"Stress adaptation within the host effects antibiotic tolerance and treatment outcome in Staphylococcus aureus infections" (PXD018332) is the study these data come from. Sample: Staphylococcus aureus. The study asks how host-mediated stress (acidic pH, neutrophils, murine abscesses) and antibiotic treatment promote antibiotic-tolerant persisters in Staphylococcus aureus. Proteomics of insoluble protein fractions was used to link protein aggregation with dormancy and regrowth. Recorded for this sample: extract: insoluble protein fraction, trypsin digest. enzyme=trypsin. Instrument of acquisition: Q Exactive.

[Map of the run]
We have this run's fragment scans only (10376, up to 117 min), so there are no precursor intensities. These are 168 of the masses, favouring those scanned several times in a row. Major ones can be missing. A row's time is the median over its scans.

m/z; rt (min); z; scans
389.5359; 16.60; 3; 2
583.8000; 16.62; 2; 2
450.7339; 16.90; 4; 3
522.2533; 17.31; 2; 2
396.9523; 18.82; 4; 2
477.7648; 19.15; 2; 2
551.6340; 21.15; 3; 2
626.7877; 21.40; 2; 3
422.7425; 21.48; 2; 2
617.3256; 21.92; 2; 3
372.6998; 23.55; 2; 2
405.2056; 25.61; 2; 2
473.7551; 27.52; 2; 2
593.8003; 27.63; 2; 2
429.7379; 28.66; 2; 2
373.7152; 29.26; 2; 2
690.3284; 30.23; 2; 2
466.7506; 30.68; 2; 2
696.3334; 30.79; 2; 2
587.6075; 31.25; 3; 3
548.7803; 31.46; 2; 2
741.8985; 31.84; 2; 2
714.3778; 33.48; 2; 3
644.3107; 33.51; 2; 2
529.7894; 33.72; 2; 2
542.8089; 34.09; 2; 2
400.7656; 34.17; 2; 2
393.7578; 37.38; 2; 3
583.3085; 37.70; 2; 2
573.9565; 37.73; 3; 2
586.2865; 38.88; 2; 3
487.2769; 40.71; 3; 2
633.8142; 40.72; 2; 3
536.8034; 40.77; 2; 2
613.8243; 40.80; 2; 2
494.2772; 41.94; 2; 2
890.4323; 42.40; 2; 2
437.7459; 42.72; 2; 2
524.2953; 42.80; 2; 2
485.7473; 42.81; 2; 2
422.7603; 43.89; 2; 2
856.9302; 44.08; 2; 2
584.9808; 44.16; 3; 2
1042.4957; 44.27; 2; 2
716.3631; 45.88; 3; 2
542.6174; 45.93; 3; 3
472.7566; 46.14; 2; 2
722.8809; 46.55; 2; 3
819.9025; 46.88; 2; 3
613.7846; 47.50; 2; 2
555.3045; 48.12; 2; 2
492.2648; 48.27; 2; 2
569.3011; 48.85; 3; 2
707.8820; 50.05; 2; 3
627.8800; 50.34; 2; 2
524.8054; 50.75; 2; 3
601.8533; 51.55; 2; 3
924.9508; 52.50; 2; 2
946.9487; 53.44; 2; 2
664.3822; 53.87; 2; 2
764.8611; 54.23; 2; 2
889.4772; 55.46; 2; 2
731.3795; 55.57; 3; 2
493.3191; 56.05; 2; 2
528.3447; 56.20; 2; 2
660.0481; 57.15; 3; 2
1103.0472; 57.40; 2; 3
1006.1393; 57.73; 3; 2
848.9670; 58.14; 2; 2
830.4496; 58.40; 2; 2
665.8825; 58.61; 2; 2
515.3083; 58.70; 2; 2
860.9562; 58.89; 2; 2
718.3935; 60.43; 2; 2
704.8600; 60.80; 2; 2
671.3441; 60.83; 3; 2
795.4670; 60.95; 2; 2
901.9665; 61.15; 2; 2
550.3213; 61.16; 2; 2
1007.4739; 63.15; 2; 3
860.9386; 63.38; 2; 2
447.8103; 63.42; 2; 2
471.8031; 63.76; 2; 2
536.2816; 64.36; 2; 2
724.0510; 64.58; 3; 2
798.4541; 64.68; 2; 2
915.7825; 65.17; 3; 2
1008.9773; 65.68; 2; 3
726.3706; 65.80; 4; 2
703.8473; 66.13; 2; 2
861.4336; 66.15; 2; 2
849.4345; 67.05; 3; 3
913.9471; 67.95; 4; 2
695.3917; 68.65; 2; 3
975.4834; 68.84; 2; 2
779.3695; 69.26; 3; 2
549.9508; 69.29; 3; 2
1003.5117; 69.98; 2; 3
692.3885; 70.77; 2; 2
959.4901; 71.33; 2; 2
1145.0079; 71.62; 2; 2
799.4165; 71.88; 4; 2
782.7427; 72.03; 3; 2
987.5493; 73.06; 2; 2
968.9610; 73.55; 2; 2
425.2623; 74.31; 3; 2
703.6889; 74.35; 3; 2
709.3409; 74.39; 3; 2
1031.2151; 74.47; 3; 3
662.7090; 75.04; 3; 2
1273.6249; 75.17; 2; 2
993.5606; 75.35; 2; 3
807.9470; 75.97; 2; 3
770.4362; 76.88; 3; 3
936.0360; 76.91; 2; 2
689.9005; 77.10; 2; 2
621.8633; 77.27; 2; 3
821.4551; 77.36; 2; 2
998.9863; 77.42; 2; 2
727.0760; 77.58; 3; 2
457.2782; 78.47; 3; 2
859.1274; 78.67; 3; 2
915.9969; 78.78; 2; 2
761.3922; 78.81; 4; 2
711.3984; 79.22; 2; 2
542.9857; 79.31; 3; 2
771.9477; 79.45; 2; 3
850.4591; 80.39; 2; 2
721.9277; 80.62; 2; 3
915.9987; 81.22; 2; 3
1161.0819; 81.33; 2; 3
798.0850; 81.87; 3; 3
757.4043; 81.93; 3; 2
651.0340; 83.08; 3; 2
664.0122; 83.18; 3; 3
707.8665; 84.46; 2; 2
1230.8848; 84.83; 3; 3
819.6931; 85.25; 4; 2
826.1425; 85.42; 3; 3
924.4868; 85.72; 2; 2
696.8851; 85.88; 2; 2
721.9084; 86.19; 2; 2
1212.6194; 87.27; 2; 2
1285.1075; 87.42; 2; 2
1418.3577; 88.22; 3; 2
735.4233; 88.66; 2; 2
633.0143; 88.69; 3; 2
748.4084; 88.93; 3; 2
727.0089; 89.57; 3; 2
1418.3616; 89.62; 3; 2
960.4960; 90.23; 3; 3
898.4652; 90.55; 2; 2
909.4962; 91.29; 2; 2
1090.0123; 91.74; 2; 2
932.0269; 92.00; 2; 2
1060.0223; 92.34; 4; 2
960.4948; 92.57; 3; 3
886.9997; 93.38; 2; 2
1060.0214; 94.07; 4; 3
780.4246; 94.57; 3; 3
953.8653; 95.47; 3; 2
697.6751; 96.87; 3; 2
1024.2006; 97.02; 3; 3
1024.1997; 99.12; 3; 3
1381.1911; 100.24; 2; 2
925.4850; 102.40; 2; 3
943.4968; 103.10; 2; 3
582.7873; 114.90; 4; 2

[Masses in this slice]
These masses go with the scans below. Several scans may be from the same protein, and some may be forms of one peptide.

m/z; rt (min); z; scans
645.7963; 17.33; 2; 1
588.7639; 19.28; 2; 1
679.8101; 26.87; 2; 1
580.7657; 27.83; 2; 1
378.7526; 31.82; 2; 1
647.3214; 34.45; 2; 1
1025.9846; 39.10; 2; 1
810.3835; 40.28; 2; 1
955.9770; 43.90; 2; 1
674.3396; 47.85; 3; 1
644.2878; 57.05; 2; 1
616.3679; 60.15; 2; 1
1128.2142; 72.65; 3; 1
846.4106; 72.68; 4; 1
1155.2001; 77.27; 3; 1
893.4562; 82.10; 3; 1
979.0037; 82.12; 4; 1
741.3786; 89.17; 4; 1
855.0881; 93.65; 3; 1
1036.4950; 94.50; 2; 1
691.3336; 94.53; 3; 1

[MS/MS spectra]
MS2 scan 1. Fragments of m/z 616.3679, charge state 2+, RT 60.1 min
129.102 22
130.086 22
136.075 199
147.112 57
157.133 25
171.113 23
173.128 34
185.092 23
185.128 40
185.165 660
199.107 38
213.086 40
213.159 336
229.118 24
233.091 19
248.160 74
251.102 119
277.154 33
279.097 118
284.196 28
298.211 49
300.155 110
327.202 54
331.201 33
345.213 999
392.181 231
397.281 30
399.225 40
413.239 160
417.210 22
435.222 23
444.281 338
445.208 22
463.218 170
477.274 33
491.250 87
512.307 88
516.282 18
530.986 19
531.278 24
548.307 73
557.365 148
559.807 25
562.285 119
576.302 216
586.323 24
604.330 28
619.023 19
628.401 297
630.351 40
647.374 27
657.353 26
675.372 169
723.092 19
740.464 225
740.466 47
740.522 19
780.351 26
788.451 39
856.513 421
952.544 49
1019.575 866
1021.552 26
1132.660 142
Best hit: VLYDLAIVPTK (confident)
Protein: a variant or close relative of Leucine--tRNA ligase (leuS, P67512)
Annotated peaks: y1-18 129.102 | y1-17 130.086 | Y immonium 136.075 | y1 147.112 | int LA-28 157.133 | int PT-28 171.113 | int LA 185.128 | a2 185.165 | int PT 199.107 | b2 213.159 | int DL 229.118 | y2 248.160 | int YD-28 251.102 | int LY 277.154 | int YD 279.097 | int AIV 284.196 | int LAI 298.211 | int DLA 300.155 | y3-18 327.202 | y3 345.213 | int LYD 392.181 | int LAIV 397.281 | int DLAI 413.239 | y4 444.281 | int YDLA 463.218 | b4 491.250 | y5 557.365 | b5-18 586.323 | b5 604.330 | y6 628.401 | a6 647.374 | b6-18 657.353 | b6 675.372 | b7 788.451 | y8 856.513 | y9 1019.575 | y10 1132.660

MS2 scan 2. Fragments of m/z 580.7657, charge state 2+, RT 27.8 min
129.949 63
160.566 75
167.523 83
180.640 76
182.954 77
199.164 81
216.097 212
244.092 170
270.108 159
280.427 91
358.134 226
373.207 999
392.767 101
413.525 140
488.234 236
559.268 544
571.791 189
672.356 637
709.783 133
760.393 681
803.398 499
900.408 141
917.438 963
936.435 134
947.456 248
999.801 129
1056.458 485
Best hit: NENMLADPEK (confident)
Protein: Leucine--tRNA ligase (leuS, P67512)
Annotated peaks: a2 216.097 | b2 244.092 | b3 358.134 | y3 373.207 | y4 488.234 | y5 559.268 | y6 672.356 | y7 803.398 | y8-17 900.408 | y8 917.438

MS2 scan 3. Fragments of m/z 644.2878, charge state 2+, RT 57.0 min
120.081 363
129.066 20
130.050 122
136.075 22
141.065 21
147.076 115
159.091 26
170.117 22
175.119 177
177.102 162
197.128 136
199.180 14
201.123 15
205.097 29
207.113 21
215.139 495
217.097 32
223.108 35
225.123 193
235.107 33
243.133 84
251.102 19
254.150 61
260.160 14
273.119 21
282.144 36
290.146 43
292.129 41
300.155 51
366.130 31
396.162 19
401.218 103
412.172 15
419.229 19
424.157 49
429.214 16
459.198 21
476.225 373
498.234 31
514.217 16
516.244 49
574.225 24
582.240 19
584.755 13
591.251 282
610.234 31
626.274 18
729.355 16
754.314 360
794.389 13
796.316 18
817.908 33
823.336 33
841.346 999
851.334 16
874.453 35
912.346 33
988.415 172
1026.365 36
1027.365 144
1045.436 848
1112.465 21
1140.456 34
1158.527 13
Best hit: ELGFSYDWDR (confident)
Protein: Leucine--tRNA ligase (leuS, P67512)
Annotated peaks: F immonium 120.081 | Y immonium 136.075 | W immonium 159.091 | y1 175.119 | int GF-28 177.102 | int GF 205.097 | int FS-28 207.113 | a2 215.139 | int FS-18 217.097 | int SY-28 223.108 | b2-18 225.123 | int FS 235.107 | b2 243.133 | int SY 251.102 | y2-17 273.119 | b3-18 282.144 | y2 290.146 | int GFS 292.129 | b3 300.155 | int SYD 366.130 | y6-18^2+ 412.172 | b4-18 429.214 | y3-17 459.198 | y3 476.225 | y8-18^2+ 514.217 | b5-18 516.244 | y4-17 574.225 | y4 591.251 | y5 754.314 | y6-18 823.336 | y6 841.346 | y7 988.415 | y8 1045.436 | y9 1158.527

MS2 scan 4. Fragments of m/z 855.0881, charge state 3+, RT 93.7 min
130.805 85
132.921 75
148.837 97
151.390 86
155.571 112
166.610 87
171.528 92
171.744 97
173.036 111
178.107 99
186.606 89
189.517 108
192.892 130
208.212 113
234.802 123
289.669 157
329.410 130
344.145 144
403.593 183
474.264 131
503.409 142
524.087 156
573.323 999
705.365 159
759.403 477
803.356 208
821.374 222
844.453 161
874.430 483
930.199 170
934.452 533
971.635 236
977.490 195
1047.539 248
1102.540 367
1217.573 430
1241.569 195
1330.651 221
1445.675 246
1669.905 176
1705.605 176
Best hit: ITEYADQLLADLDDLDWPESLK (fairly confident)
Protein: Leucine--tRNA ligase (leuS, P67512)
Annotated peaks: int DLD 344.145 | y5 573.323 | y6 759.403 | b7-18 803.356 | b7 821.374 | y7 874.430 | b8 934.452 | b9 1047.539 | y9 1102.540 | y10 1217.573 | y11 1330.651 | y12 1445.675

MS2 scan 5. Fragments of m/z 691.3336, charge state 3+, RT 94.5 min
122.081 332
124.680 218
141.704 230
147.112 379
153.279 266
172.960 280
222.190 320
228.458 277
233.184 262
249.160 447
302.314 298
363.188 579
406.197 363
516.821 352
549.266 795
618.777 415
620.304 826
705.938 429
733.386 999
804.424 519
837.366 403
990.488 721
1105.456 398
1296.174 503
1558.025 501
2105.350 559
Best hit: LYEMFMGPLDAAIAWSEK (fairly confident)
Protein: Leucine--tRNA ligase (leuS, P67512)
Annotated peaks: y1 147.112 | a2 249.160 | y3 363.188 | b3 406.197 | y4 549.266 | y5 620.304 | y6 733.386 | y7 804.424 | y9 990.488

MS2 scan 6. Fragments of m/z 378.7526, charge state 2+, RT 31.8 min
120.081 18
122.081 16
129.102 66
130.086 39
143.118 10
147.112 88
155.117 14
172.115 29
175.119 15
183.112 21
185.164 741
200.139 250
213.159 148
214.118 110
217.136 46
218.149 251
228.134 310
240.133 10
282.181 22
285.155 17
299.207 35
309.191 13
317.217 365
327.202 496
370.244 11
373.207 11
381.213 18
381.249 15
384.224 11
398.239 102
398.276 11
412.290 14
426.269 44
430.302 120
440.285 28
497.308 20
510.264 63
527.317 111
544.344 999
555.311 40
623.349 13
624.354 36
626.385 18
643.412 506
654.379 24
Best hit: LVNIVAK (confident)
Protein: Leucine--tRNA ligase (leuS, P67512)
Annotated peaks: y1-18 129.102 | y1-17 130.086 | y1 147.112 | a2 185.164 | y2-18 200.139 | b2 213.159 | int VN 214.118 | y2 218.149 | int NI 228.134 | a3 299.207 | b3-18 309.191 | y3 317.217 | b3 327.202 | int NIVA 398.239 | y4-18 412.290 | int VNIV 426.269 | y4 430.302 | b4 440.285 | y5-17 527.317 | y5 544.344 | y6-17 626.385 | y6 643.412

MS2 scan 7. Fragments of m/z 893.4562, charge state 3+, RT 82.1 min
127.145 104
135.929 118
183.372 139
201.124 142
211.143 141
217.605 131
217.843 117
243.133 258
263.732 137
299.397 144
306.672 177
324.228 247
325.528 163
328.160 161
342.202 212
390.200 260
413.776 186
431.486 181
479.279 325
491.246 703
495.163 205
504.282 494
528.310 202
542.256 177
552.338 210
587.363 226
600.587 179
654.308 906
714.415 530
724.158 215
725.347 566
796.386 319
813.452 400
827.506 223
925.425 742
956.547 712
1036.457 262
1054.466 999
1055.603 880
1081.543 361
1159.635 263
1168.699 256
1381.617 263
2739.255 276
Best hit: KFDLPIIEVIEGGNVEEAAYTGEGK (confident)
Protein: Leucine--tRNA ligase (leuS, P67512)
Annotated peaks: int LP 211.143 | int IE 243.133 | int LPI 324.228 | int GGNV 328.160 | int IEV 342.202 | y4 390.200 | y5 491.246 | b4 504.282 | b9^2+ 528.310 | int PIIEV 552.338 | y6 654.308 | b6 714.415 | y7 725.347 | y8 796.386 | b7 827.506 | y9 925.425 | b8 956.547 | y10-18 1036.457 | y10 1054.466 | b9 1055.603 | b10 1168.699 | y14 1381.617

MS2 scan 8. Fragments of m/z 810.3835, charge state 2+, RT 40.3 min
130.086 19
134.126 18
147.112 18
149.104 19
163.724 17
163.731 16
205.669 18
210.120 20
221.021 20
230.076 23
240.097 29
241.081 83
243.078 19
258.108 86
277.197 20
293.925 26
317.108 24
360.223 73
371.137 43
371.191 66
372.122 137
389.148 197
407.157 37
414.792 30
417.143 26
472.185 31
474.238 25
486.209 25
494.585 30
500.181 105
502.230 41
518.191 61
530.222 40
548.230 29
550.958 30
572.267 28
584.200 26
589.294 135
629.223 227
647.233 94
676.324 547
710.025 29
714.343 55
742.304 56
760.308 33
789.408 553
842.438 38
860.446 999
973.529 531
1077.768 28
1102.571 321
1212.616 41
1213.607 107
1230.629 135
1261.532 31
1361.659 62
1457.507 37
Best hit: EEMQEIALSNDNVK (confident)
Protein: Leucine--tRNA ligase (leuS, P67512)
Annotated peaks: y1-17 130.086 | y1 147.112 | int ND 230.076 | int QE-18 240.097 | b2-18 241.081 | int QE 258.108 | int SND 317.108 | y3 360.223 | int EMQ-18 371.137 | int QEI 371.191 | b3-18 372.122 | int EMQ 389.148 | b4-18 500.181 | int MQEI 502.230 | b4 518.191 | y5-17 572.267 | y5 589.294 | b5-18 629.223 | b5 647.233 | y6 676.324 | b6-18 742.304 | y7 789.408 | y8-18 842.438 | y8 860.446 | y9 973.529 | y10 1102.571 | y11-18 1212.616 | y11-17 1213.607 | y11 1230.629 | y12 1361.659

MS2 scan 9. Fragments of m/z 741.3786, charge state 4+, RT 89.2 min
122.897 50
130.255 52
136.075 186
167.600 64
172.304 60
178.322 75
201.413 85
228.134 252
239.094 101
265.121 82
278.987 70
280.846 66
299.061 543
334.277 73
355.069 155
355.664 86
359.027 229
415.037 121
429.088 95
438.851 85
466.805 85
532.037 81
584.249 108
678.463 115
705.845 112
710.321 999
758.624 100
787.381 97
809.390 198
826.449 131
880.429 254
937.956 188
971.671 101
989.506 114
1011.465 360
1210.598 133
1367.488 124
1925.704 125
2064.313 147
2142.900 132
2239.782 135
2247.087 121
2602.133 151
Best hit: VQIWIADYVLSTYGTGAIMAVPAHDDR (fairly confident)
Protein: Leucine--tRNA ligase (leuS, P67512)
Annotated peaks: Y immonium 136.075 | b2 228.134 | y6^2+ 355.664 | y14^2+ 705.845 | y6 710.321 | y15^2+ 787.381 | y7 809.390 | b7 826.449 | y8 880.429 | y18^2+ 937.956 | b8 989.506 | y9 1011.465

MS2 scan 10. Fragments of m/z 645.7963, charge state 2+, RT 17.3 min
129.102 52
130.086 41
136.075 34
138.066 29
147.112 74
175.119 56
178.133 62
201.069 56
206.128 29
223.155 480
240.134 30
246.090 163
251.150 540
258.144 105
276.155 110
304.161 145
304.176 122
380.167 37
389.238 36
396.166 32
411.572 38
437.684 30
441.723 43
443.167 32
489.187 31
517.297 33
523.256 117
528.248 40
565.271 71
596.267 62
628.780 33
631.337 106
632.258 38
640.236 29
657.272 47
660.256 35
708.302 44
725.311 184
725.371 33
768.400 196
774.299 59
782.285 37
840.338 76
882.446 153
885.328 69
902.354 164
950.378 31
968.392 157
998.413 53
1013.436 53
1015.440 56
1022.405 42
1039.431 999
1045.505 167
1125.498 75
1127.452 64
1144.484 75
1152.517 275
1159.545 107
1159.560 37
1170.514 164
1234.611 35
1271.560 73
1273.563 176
Best hit: MNYNHNQIEK (confident)
Protein: Leucine--tRNA ligase (leuS, P67512)
Annotated peaks: y1-18 129.102 | y1-17 130.086 | Y immonium 136.075 | y1 147.112 | b2 246.090 | y2-18 258.144 | y2 276.155 | int HNQ 380.167 | y3 389.238 | y7^2+ 441.723 | b7-17^2+ 443.167 | y4 517.297 | y8^2+ 523.256 | y5 631.337 | a5 632.258 | b5 660.256 | y6 768.400 | b6 774.299 | y7 882.446 | b7-17 885.328 | b7 902.354 | b8-17 998.413 | b8 1015.440 | y8 1045.505 | b9-17 1127.452 | b9 1144.484 | y9 1159.545

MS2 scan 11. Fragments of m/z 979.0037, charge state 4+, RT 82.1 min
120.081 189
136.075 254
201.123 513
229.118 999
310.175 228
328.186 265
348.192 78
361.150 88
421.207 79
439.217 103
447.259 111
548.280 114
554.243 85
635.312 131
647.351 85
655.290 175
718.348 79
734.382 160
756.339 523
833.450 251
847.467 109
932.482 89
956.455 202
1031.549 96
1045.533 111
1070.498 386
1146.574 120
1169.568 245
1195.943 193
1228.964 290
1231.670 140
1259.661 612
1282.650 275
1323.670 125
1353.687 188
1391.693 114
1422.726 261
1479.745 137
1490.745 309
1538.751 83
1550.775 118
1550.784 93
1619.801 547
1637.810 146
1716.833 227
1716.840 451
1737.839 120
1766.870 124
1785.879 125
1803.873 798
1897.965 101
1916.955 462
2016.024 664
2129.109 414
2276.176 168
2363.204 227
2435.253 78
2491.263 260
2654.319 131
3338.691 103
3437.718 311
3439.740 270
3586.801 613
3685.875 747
Best hit: VEVFTTRPDTIYGASFLVLSPEHALVNSITTDEYK (confident)
Protein: Leucine--tRNA ligase (leuS, P67512)
Annotated peaks: F immonium 120.081 | Y immonium 136.075 | a2 201.123 | b2 229.118 | y2 310.175 | b3 328.186 | int VFT 348.192 | y3-18 421.207 | y3 439.217 | int SFLV 447.259 | int PEHAL 548.280 | y4 554.243 | int PEHALV 647.351 | y5 655.290 | y6 756.339 | b7 833.450 | y8 956.455 | b9 1045.533 | y9 1070.498 | b10 1146.574 | y10 1169.568 | y32^3+ 1195.943 | y33^3+ 1228.964 | a11 1231.670 | b11 1259.661 | y11 1282.650 | y12 1353.687 | b12 1422.726 | b13 1479.745 | y13 1490.745 | b14 1550.784 | y14 1619.801 | b15 1637.810 | y15 1716.840 | b16-18 1766.870 | y16 1803.873 | b17 1897.965 | y17 1916.955 | y18 2016.024 | y19 2129.109 | y20 2276.176 | y21 2363.204 | y23 2491.263 | y24 2654.319 | b33-17 3586.801

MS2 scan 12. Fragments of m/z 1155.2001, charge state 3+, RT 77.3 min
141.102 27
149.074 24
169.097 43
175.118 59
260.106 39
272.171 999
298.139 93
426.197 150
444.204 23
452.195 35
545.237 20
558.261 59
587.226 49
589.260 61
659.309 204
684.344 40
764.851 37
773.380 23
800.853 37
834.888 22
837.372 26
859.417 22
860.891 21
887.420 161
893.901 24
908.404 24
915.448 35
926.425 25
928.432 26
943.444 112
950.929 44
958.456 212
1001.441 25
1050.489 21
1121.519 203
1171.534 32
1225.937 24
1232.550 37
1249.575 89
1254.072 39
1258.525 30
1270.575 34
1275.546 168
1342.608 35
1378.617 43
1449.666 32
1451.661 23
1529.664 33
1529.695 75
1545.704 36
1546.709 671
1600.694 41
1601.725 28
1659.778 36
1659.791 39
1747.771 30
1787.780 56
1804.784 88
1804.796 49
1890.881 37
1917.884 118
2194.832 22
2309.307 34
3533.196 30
Best hit: MQGYNVLHPMGWDAFGLPAEQYALDTGNDPR (confident)
Protein: Leucine--tRNA ligase (leuS, P67512)
Annotated peaks: int PA-28 141.102 | int PA 169.097 | y1 175.118 | b2 260.106 | y2 272.171 | int PAE 298.139 | int PAEQ 426.197 | y5 558.261 | int PMGWD 587.226 | int PAEQY 589.260 | y6 659.309 | y14-18^2+ 764.851 | b14^2+ 800.853 | y8 887.420 | a8 915.448 | b8-17 926.425 | b8 943.444 | b17-17^2+ 950.929 | y9 958.456 | y10 1121.519 | b10 1171.534 | y11-17 1232.550 | y11 1249.575 | y12 1378.617 | y13 1449.666 | b13 1529.664 | y14-17 1529.695 | y14 1546.709 | b14 1600.694 | y15 1659.791 | b15 1747.771 | b16 1804.796 | b17 1917.884

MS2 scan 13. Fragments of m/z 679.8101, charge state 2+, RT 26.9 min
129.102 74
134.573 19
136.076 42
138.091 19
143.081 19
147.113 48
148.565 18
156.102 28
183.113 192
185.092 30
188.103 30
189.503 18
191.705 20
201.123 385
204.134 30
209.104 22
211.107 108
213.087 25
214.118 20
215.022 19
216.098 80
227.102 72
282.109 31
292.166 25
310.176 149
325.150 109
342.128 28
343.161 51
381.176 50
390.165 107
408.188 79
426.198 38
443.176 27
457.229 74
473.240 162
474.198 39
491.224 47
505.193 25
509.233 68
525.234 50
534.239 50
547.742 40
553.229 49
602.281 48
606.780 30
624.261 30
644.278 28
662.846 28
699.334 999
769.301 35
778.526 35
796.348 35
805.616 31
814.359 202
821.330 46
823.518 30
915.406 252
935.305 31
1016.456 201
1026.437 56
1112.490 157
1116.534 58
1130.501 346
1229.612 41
Best hit: EVNTTDPEYYK (confident)
Protein: Leucine--tRNA ligase (leuS, P67512)
Annotated peaks: y1-18 129.102 | Y immonium 136.076 | y1 147.113 | int DP-28 185.092 | int NT-28 188.103 | a2 201.123 | b2-18 211.107 | int DP 213.087 | int VN 214.118 | int NT 216.098 | int PE 227.102 | y2-18 292.166 | y2 310.176 | b3-18 325.150 | int DPE 342.128 | b3 343.161 | int PEY 390.165 | b4-18 426.198 | int TDPE 443.176 | y3 473.240 | int DPEY 505.193 | int PEYY 553.229 | y4 602.281 | y10-17^2+ 606.780 | y5 699.334 | y6-18 796.348 | y6 814.359 | y7 915.406 | y8 1016.456 | y9-18 1112.490 | y9 1130.501

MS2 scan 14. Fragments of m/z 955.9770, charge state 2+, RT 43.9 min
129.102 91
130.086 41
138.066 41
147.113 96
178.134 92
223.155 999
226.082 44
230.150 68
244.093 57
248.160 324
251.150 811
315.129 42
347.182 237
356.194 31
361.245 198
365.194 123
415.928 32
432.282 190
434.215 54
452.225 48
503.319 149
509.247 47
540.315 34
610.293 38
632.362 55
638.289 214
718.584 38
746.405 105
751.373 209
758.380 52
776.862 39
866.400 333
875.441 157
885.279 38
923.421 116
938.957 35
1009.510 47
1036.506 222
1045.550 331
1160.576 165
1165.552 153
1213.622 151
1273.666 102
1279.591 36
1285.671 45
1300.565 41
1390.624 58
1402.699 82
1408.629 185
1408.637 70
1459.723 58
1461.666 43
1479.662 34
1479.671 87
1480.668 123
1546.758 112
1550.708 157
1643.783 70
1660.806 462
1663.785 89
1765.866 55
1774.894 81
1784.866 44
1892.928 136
Best hit: HINSGELDGLENEAAITK (confident)
Protein: Leucine--tRNA ligase (leuS, P67512)
Annotated peaks: y1-18 129.102 | y1-17 130.086 | y1 147.113 | a2 223.155 | int EN-18 226.082 | y2-18 230.150 | int EN 244.093 | y2 248.160 | b2 251.150 | int NEA 315.129 | b3-18 347.182 | y3 361.245 | b3 365.194 | y4 432.282 | b4-18 434.215 | b4 452.225 | y5 503.319 | b5 509.247 | a6 610.293 | y6 632.362 | b6 638.289 | y7 746.405 | b7 751.373 | b8 866.400 | y8 875.441 | b9 923.421 | b10 1036.506 | y10 1045.550 | y11 1160.576 | b11 1165.552 | y12 1273.666 | b12 1279.591 | b13-18 1390.624 | y13 1402.699 | b13 1408.637 | y14 1459.723 | b14-18 1461.666 | b14 1479.671 | b14 M+1 1480.668 | y15 1546.758 | b15 1550.708 | y16-17 1643.783 | y16 1660.806 | b16 1663.785

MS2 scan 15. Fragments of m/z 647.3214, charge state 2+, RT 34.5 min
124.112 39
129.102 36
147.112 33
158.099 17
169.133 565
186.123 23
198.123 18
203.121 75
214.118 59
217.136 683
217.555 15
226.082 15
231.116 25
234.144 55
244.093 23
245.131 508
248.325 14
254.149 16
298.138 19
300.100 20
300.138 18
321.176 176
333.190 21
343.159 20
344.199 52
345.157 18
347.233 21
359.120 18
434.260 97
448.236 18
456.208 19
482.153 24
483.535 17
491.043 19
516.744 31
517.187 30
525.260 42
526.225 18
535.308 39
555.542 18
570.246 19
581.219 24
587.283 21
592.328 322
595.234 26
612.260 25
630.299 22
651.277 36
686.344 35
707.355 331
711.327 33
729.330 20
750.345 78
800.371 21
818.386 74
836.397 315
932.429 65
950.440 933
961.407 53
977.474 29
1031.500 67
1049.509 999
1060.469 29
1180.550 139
Best hit: LMVNEDGTLSSK (confident)
Protein: Leucine--tRNA ligase (leuS, P67512)
Annotated peaks: y1-18 129.102 | y1 147.112 | int VN-28 186.123 | int MV-28 203.121 | int VN 214.118 | a2 217.136 | int NE-18 226.082 | int MV 231.116 | y2 234.144 | int NE 244.093 | b2 245.131 | y3 321.176 | int VNE 343.159 | b3 344.199 | int MVN 345.157 | int NED 359.120 | y4 434.260 | y10-17^2+ 516.744 | y10^2+ 525.260 | y5 535.308 | b5 587.283 | y6 592.328 | y7 707.355 | y8-18 818.386 | y8 836.397 | y9-18 932.429 | y9 950.440 | y10-18 1031.500 | y10 1049.509 | y11 1180.550

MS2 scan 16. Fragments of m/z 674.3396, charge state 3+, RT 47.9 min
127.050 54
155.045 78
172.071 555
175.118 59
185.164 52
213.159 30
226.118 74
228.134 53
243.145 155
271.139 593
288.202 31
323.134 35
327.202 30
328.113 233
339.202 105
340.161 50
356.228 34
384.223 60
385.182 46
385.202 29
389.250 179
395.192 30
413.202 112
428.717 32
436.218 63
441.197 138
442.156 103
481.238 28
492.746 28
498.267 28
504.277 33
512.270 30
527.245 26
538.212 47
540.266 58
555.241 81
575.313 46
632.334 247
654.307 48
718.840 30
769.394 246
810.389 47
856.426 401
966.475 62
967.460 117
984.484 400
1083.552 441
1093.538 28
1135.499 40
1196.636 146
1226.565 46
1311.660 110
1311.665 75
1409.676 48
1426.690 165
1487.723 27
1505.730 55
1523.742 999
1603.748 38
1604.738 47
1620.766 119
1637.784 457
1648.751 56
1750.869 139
Best hit: GNVINPDDIVQSHGADTLR (confident)
Protein: Leucine--tRNA ligase (leuS, P67512)
Annotated peaks: b2-17 155.045 | b2 172.071 | y1 175.118 | int VI-28 185.164 | int VI 213.159 | int IN 228.134 | a3 243.145 | b3 271.139 | y2 288.202 | int NVI 327.202 | int PDD 328.113 | a4 356.228 | b4 384.223 | y7^2+ 385.202 | y3 389.250 | y8^2+ 428.717 | int PDDI 441.197 | int NPDD 442.156 | b5-17 481.238 | y9^2+ 492.746 | b5 498.267 | y4 504.277 | int PDDIV 540.266 | y5 575.313 | y6 632.334 | y7 769.394 | y15-18^2+ 810.389 | y8 856.426 | y9-18 966.475 | y9-17 967.460 | y9 984.484 | y10 1083.552 | y11 1196.636 | y12 1311.665 | y13 1426.690 | y14-18 1505.730 | y14 1523.742 | y15-17 1620.766 | y15 1637.784 | y16 1750.869

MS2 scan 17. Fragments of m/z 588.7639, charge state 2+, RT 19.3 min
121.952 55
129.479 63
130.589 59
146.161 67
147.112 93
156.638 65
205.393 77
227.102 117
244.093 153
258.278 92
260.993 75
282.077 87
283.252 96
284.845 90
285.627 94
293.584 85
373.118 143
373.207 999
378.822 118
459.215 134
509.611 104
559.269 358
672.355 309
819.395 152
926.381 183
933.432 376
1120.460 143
Compared with scan 2, this peptide measures about 16.00 Da heavier. The peaks in common include scan 2's b2, y3, y5 and y6. Shifted by that mass: that scan's y7 to 819.395, y8 to 933.432.
Best hit: NENM(ox)LADPEK (confident)
Protein: Leucine--tRNA ligase (leuS, P67512)
Annotated peaks: y1 147.112 | int PE 227.102 | b2 244.093 | y3 373.207 | y5 559.269 | y6 672.355 | y7 819.395 | y8 933.432

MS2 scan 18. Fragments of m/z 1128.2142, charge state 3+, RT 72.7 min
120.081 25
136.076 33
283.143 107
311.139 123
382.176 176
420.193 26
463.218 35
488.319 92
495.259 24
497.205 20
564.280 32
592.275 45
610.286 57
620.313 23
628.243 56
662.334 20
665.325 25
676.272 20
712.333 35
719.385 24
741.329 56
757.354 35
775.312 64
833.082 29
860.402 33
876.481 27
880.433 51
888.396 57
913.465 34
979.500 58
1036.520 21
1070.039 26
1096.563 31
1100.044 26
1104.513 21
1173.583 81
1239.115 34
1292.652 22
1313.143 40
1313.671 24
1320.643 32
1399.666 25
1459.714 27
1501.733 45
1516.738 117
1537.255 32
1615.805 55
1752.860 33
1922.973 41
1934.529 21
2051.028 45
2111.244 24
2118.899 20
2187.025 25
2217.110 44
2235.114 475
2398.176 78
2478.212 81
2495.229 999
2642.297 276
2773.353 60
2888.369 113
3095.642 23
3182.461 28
Best hit: FYALDMFPYPSGAGLHVGHPEGYTATDIISR (confident)
Protein: Leucine--tRNA ligase (leuS, P67512)
Annotated peaks: F immonium 120.081 | Y immonium 136.076 | a2 283.143 | b2 311.139 | b3 382.176 | int YALD 463.218 | y4 488.319 | b4 495.259 | b5-18 592.275 | b5 610.286 | b6 741.329 | a7 860.402 | y8 876.481 | b7 888.396 | y10 1096.563 | y24-18^2+ 1239.115 | y25-17^2+ 1313.143 | y13 1459.714 | y14 1516.738 | y15 1615.805 | y16 1752.860 | y18 1922.973 | y20 2051.028 | y22-18 2217.110 | y22 2235.114 | y23 2398.176 | y24-17 2478.212 | y24 2495.229 | y25 2642.297 | y26 2773.353 | y27 2888.369

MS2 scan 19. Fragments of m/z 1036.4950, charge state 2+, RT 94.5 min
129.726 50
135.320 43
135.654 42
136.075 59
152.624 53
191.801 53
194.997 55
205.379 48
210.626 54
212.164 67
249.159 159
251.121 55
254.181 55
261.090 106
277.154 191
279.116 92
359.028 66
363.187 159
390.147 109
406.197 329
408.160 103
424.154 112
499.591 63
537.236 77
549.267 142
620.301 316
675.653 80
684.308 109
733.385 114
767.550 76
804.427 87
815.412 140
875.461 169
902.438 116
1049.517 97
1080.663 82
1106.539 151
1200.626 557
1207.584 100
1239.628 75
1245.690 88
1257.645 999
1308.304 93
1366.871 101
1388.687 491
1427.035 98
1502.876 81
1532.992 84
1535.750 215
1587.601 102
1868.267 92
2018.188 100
The same neutral mass as scan 5, at another charge and at about the same time. The peaks in common include scan 5's b3, y3, y4, y5, y6 and y7.
Best hit: LYEMFMGPLDAAIAWSEK (confident)
Protein: Leucine--tRNA ligase (leuS, P67512)
Annotated peaks: Y immonium 136.075 | a2 249.159 | int MF-28 251.121 | int EM 261.090 | b2 277.154 | int MF 279.116 | y3 363.187 | int EMF-18 390.147 | b3 406.197 | int EMF 408.160 | int YEM 424.154 | b4 537.236 | y4 549.267 | y5 620.301 | b5 684.308 | y6 733.385 | y7 804.427 | y8 875.461 | y11 1200.626 | y12-18 1239.628 | y12 1257.645 | y13 1388.687 | y14 1535.750

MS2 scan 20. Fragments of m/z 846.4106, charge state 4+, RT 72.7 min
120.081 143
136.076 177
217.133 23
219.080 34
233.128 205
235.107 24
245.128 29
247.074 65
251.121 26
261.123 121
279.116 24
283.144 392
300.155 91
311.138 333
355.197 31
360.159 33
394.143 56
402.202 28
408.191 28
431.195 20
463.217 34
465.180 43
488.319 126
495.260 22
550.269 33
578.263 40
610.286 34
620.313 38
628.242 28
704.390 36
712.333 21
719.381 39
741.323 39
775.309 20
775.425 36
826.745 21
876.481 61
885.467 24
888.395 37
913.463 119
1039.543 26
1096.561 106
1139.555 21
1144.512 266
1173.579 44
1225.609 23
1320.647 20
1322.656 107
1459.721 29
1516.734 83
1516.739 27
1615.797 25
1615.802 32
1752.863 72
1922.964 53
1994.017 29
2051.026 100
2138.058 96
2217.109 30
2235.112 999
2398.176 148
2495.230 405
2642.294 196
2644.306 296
The same neutral mass as scan 18, at another charge and at about the same time. The peaks in common include scan 18's y15, y16, y18, y20, y22, y23, y24 and y25.
Best hit: FYALDMFPYPSGAGLHVGHPEGYTATDIISR (confident)
Protein: Leucine--tRNA ligase (leuS, P67512)
Annotated peaks: F immonium 120.081 | Y immonium 136.076 | int FP-28 217.133 | int DM-28 219.080 | int PY-28 233.128 | int YA 235.107 | int FP 245.128 | int DM 247.074 | int MF-28 251.121 | int PY 261.123 | int MF 279.116 | a2 283.144 | int ALD 300.155 | b2 311.138 | int LDM 360.159 | int DMF 394.143 | int FPY 408.191 | int ALDM 431.195 | int YALD 463.217 | y4 488.319 | b4 495.260 | b5 610.286 | y6 704.390 | b6 741.323 | y7 775.425 | y8 876.481 | b7 888.395 | y9 1039.543 | y10 1096.561 | y11 1225.609 | y12 1322.656 | y13 1459.721 | y14 1516.739 | y15 1615.802 | y16 1752.863 | y18 1922.964 | y19 1994.017 | y20 2051.026 | y21 2138.058 | y22-18 2217.109 | y22 2235.112 | y23 2398.176 | y24 2495.230 | y25 2642.294

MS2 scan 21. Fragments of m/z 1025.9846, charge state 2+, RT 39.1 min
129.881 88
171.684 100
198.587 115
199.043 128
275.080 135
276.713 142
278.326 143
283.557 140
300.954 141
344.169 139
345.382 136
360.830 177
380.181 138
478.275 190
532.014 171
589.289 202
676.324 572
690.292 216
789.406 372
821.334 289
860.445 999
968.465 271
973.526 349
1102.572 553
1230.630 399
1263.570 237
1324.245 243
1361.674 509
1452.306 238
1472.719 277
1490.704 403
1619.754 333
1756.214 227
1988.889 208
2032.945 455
Against scan 8, this peptide measures about 431.20 Da heavier. The peaks in common include that scan's y5, y6, y7, y8, y9, y10, y11 and y12.
Best hit: DTSKEEMQEIALSNDNVK (confident)
Protein: Leucine--tRNA ligase (leuS, P67512)
Annotated peaks: y5 589.289 | y6 676.324 | b6 690.292 | y7 789.406 | b7 821.334 | y8 860.445 | y17^2+ 968.465 | y9 973.526 | y10 1102.572 | y11 1230.630 | y12 1361.674 | y13-18 1472.719 | y13 1490.704 | y14 1619.754

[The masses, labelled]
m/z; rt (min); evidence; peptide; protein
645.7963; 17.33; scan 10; MNYNHNQIEK; leuS
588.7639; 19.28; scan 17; NENM(ox)LADPEK; leuS
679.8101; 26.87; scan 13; EVNTTDPEYYK; leuS
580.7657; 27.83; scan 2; NENMLADPEK; leuS
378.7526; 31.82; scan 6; LVNIVAK; leuS
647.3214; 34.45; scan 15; LMVNEDGTLSSK; leuS
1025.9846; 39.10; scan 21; DTSKEEMQEIALSNDNVK; leuS
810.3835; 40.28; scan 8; EEMQEIALSNDNVK; leuS
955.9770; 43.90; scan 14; HINSGELDGLENEAAITK; leuS
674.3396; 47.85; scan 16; GNVINPDDIVQSHGADTLR; leuS
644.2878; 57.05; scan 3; ELGFSYDWDR; leuS
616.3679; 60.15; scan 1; VLYDLAIVPTK; a variant or close relative of leuS
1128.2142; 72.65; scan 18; FYALDMFPYPSGAGLHVGHPEGYTATDIISR; leuS
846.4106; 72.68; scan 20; FYALDMFPYPSGAGLHVGHPEGYTATDIISR; leuS
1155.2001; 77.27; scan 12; MQGYNVLHPMGWDAFGLPAEQYALDTGNDPR; leuS
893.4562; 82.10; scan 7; KFDLPIIEVIEGGNVEEAAYTGEGK; leuS
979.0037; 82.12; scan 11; VEVFTTRPDTIYGASFLVLSPEHALVNSITTDEYK; leuS
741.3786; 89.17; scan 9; VQIWIADYVLSTYGTGAIMAVPAHDDR; leuS
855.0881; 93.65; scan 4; ITEYADQLLADLDDLDWPESLK; leuS
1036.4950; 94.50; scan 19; LYEMFMGPLDAAIAWSEK; leuS
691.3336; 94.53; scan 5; LYEMFMGPLDAAIAWSEK; leuS

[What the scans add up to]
- Scans 1, 2, 3, 4, 5, 6, 7, 8, 9, 10, 11, 12, 13, 14, 15, 16, 17, 18, 19, 20 and 21: 18 peptides of Leucine--tRNA ligase (leuS, P67512) or of its close relatives.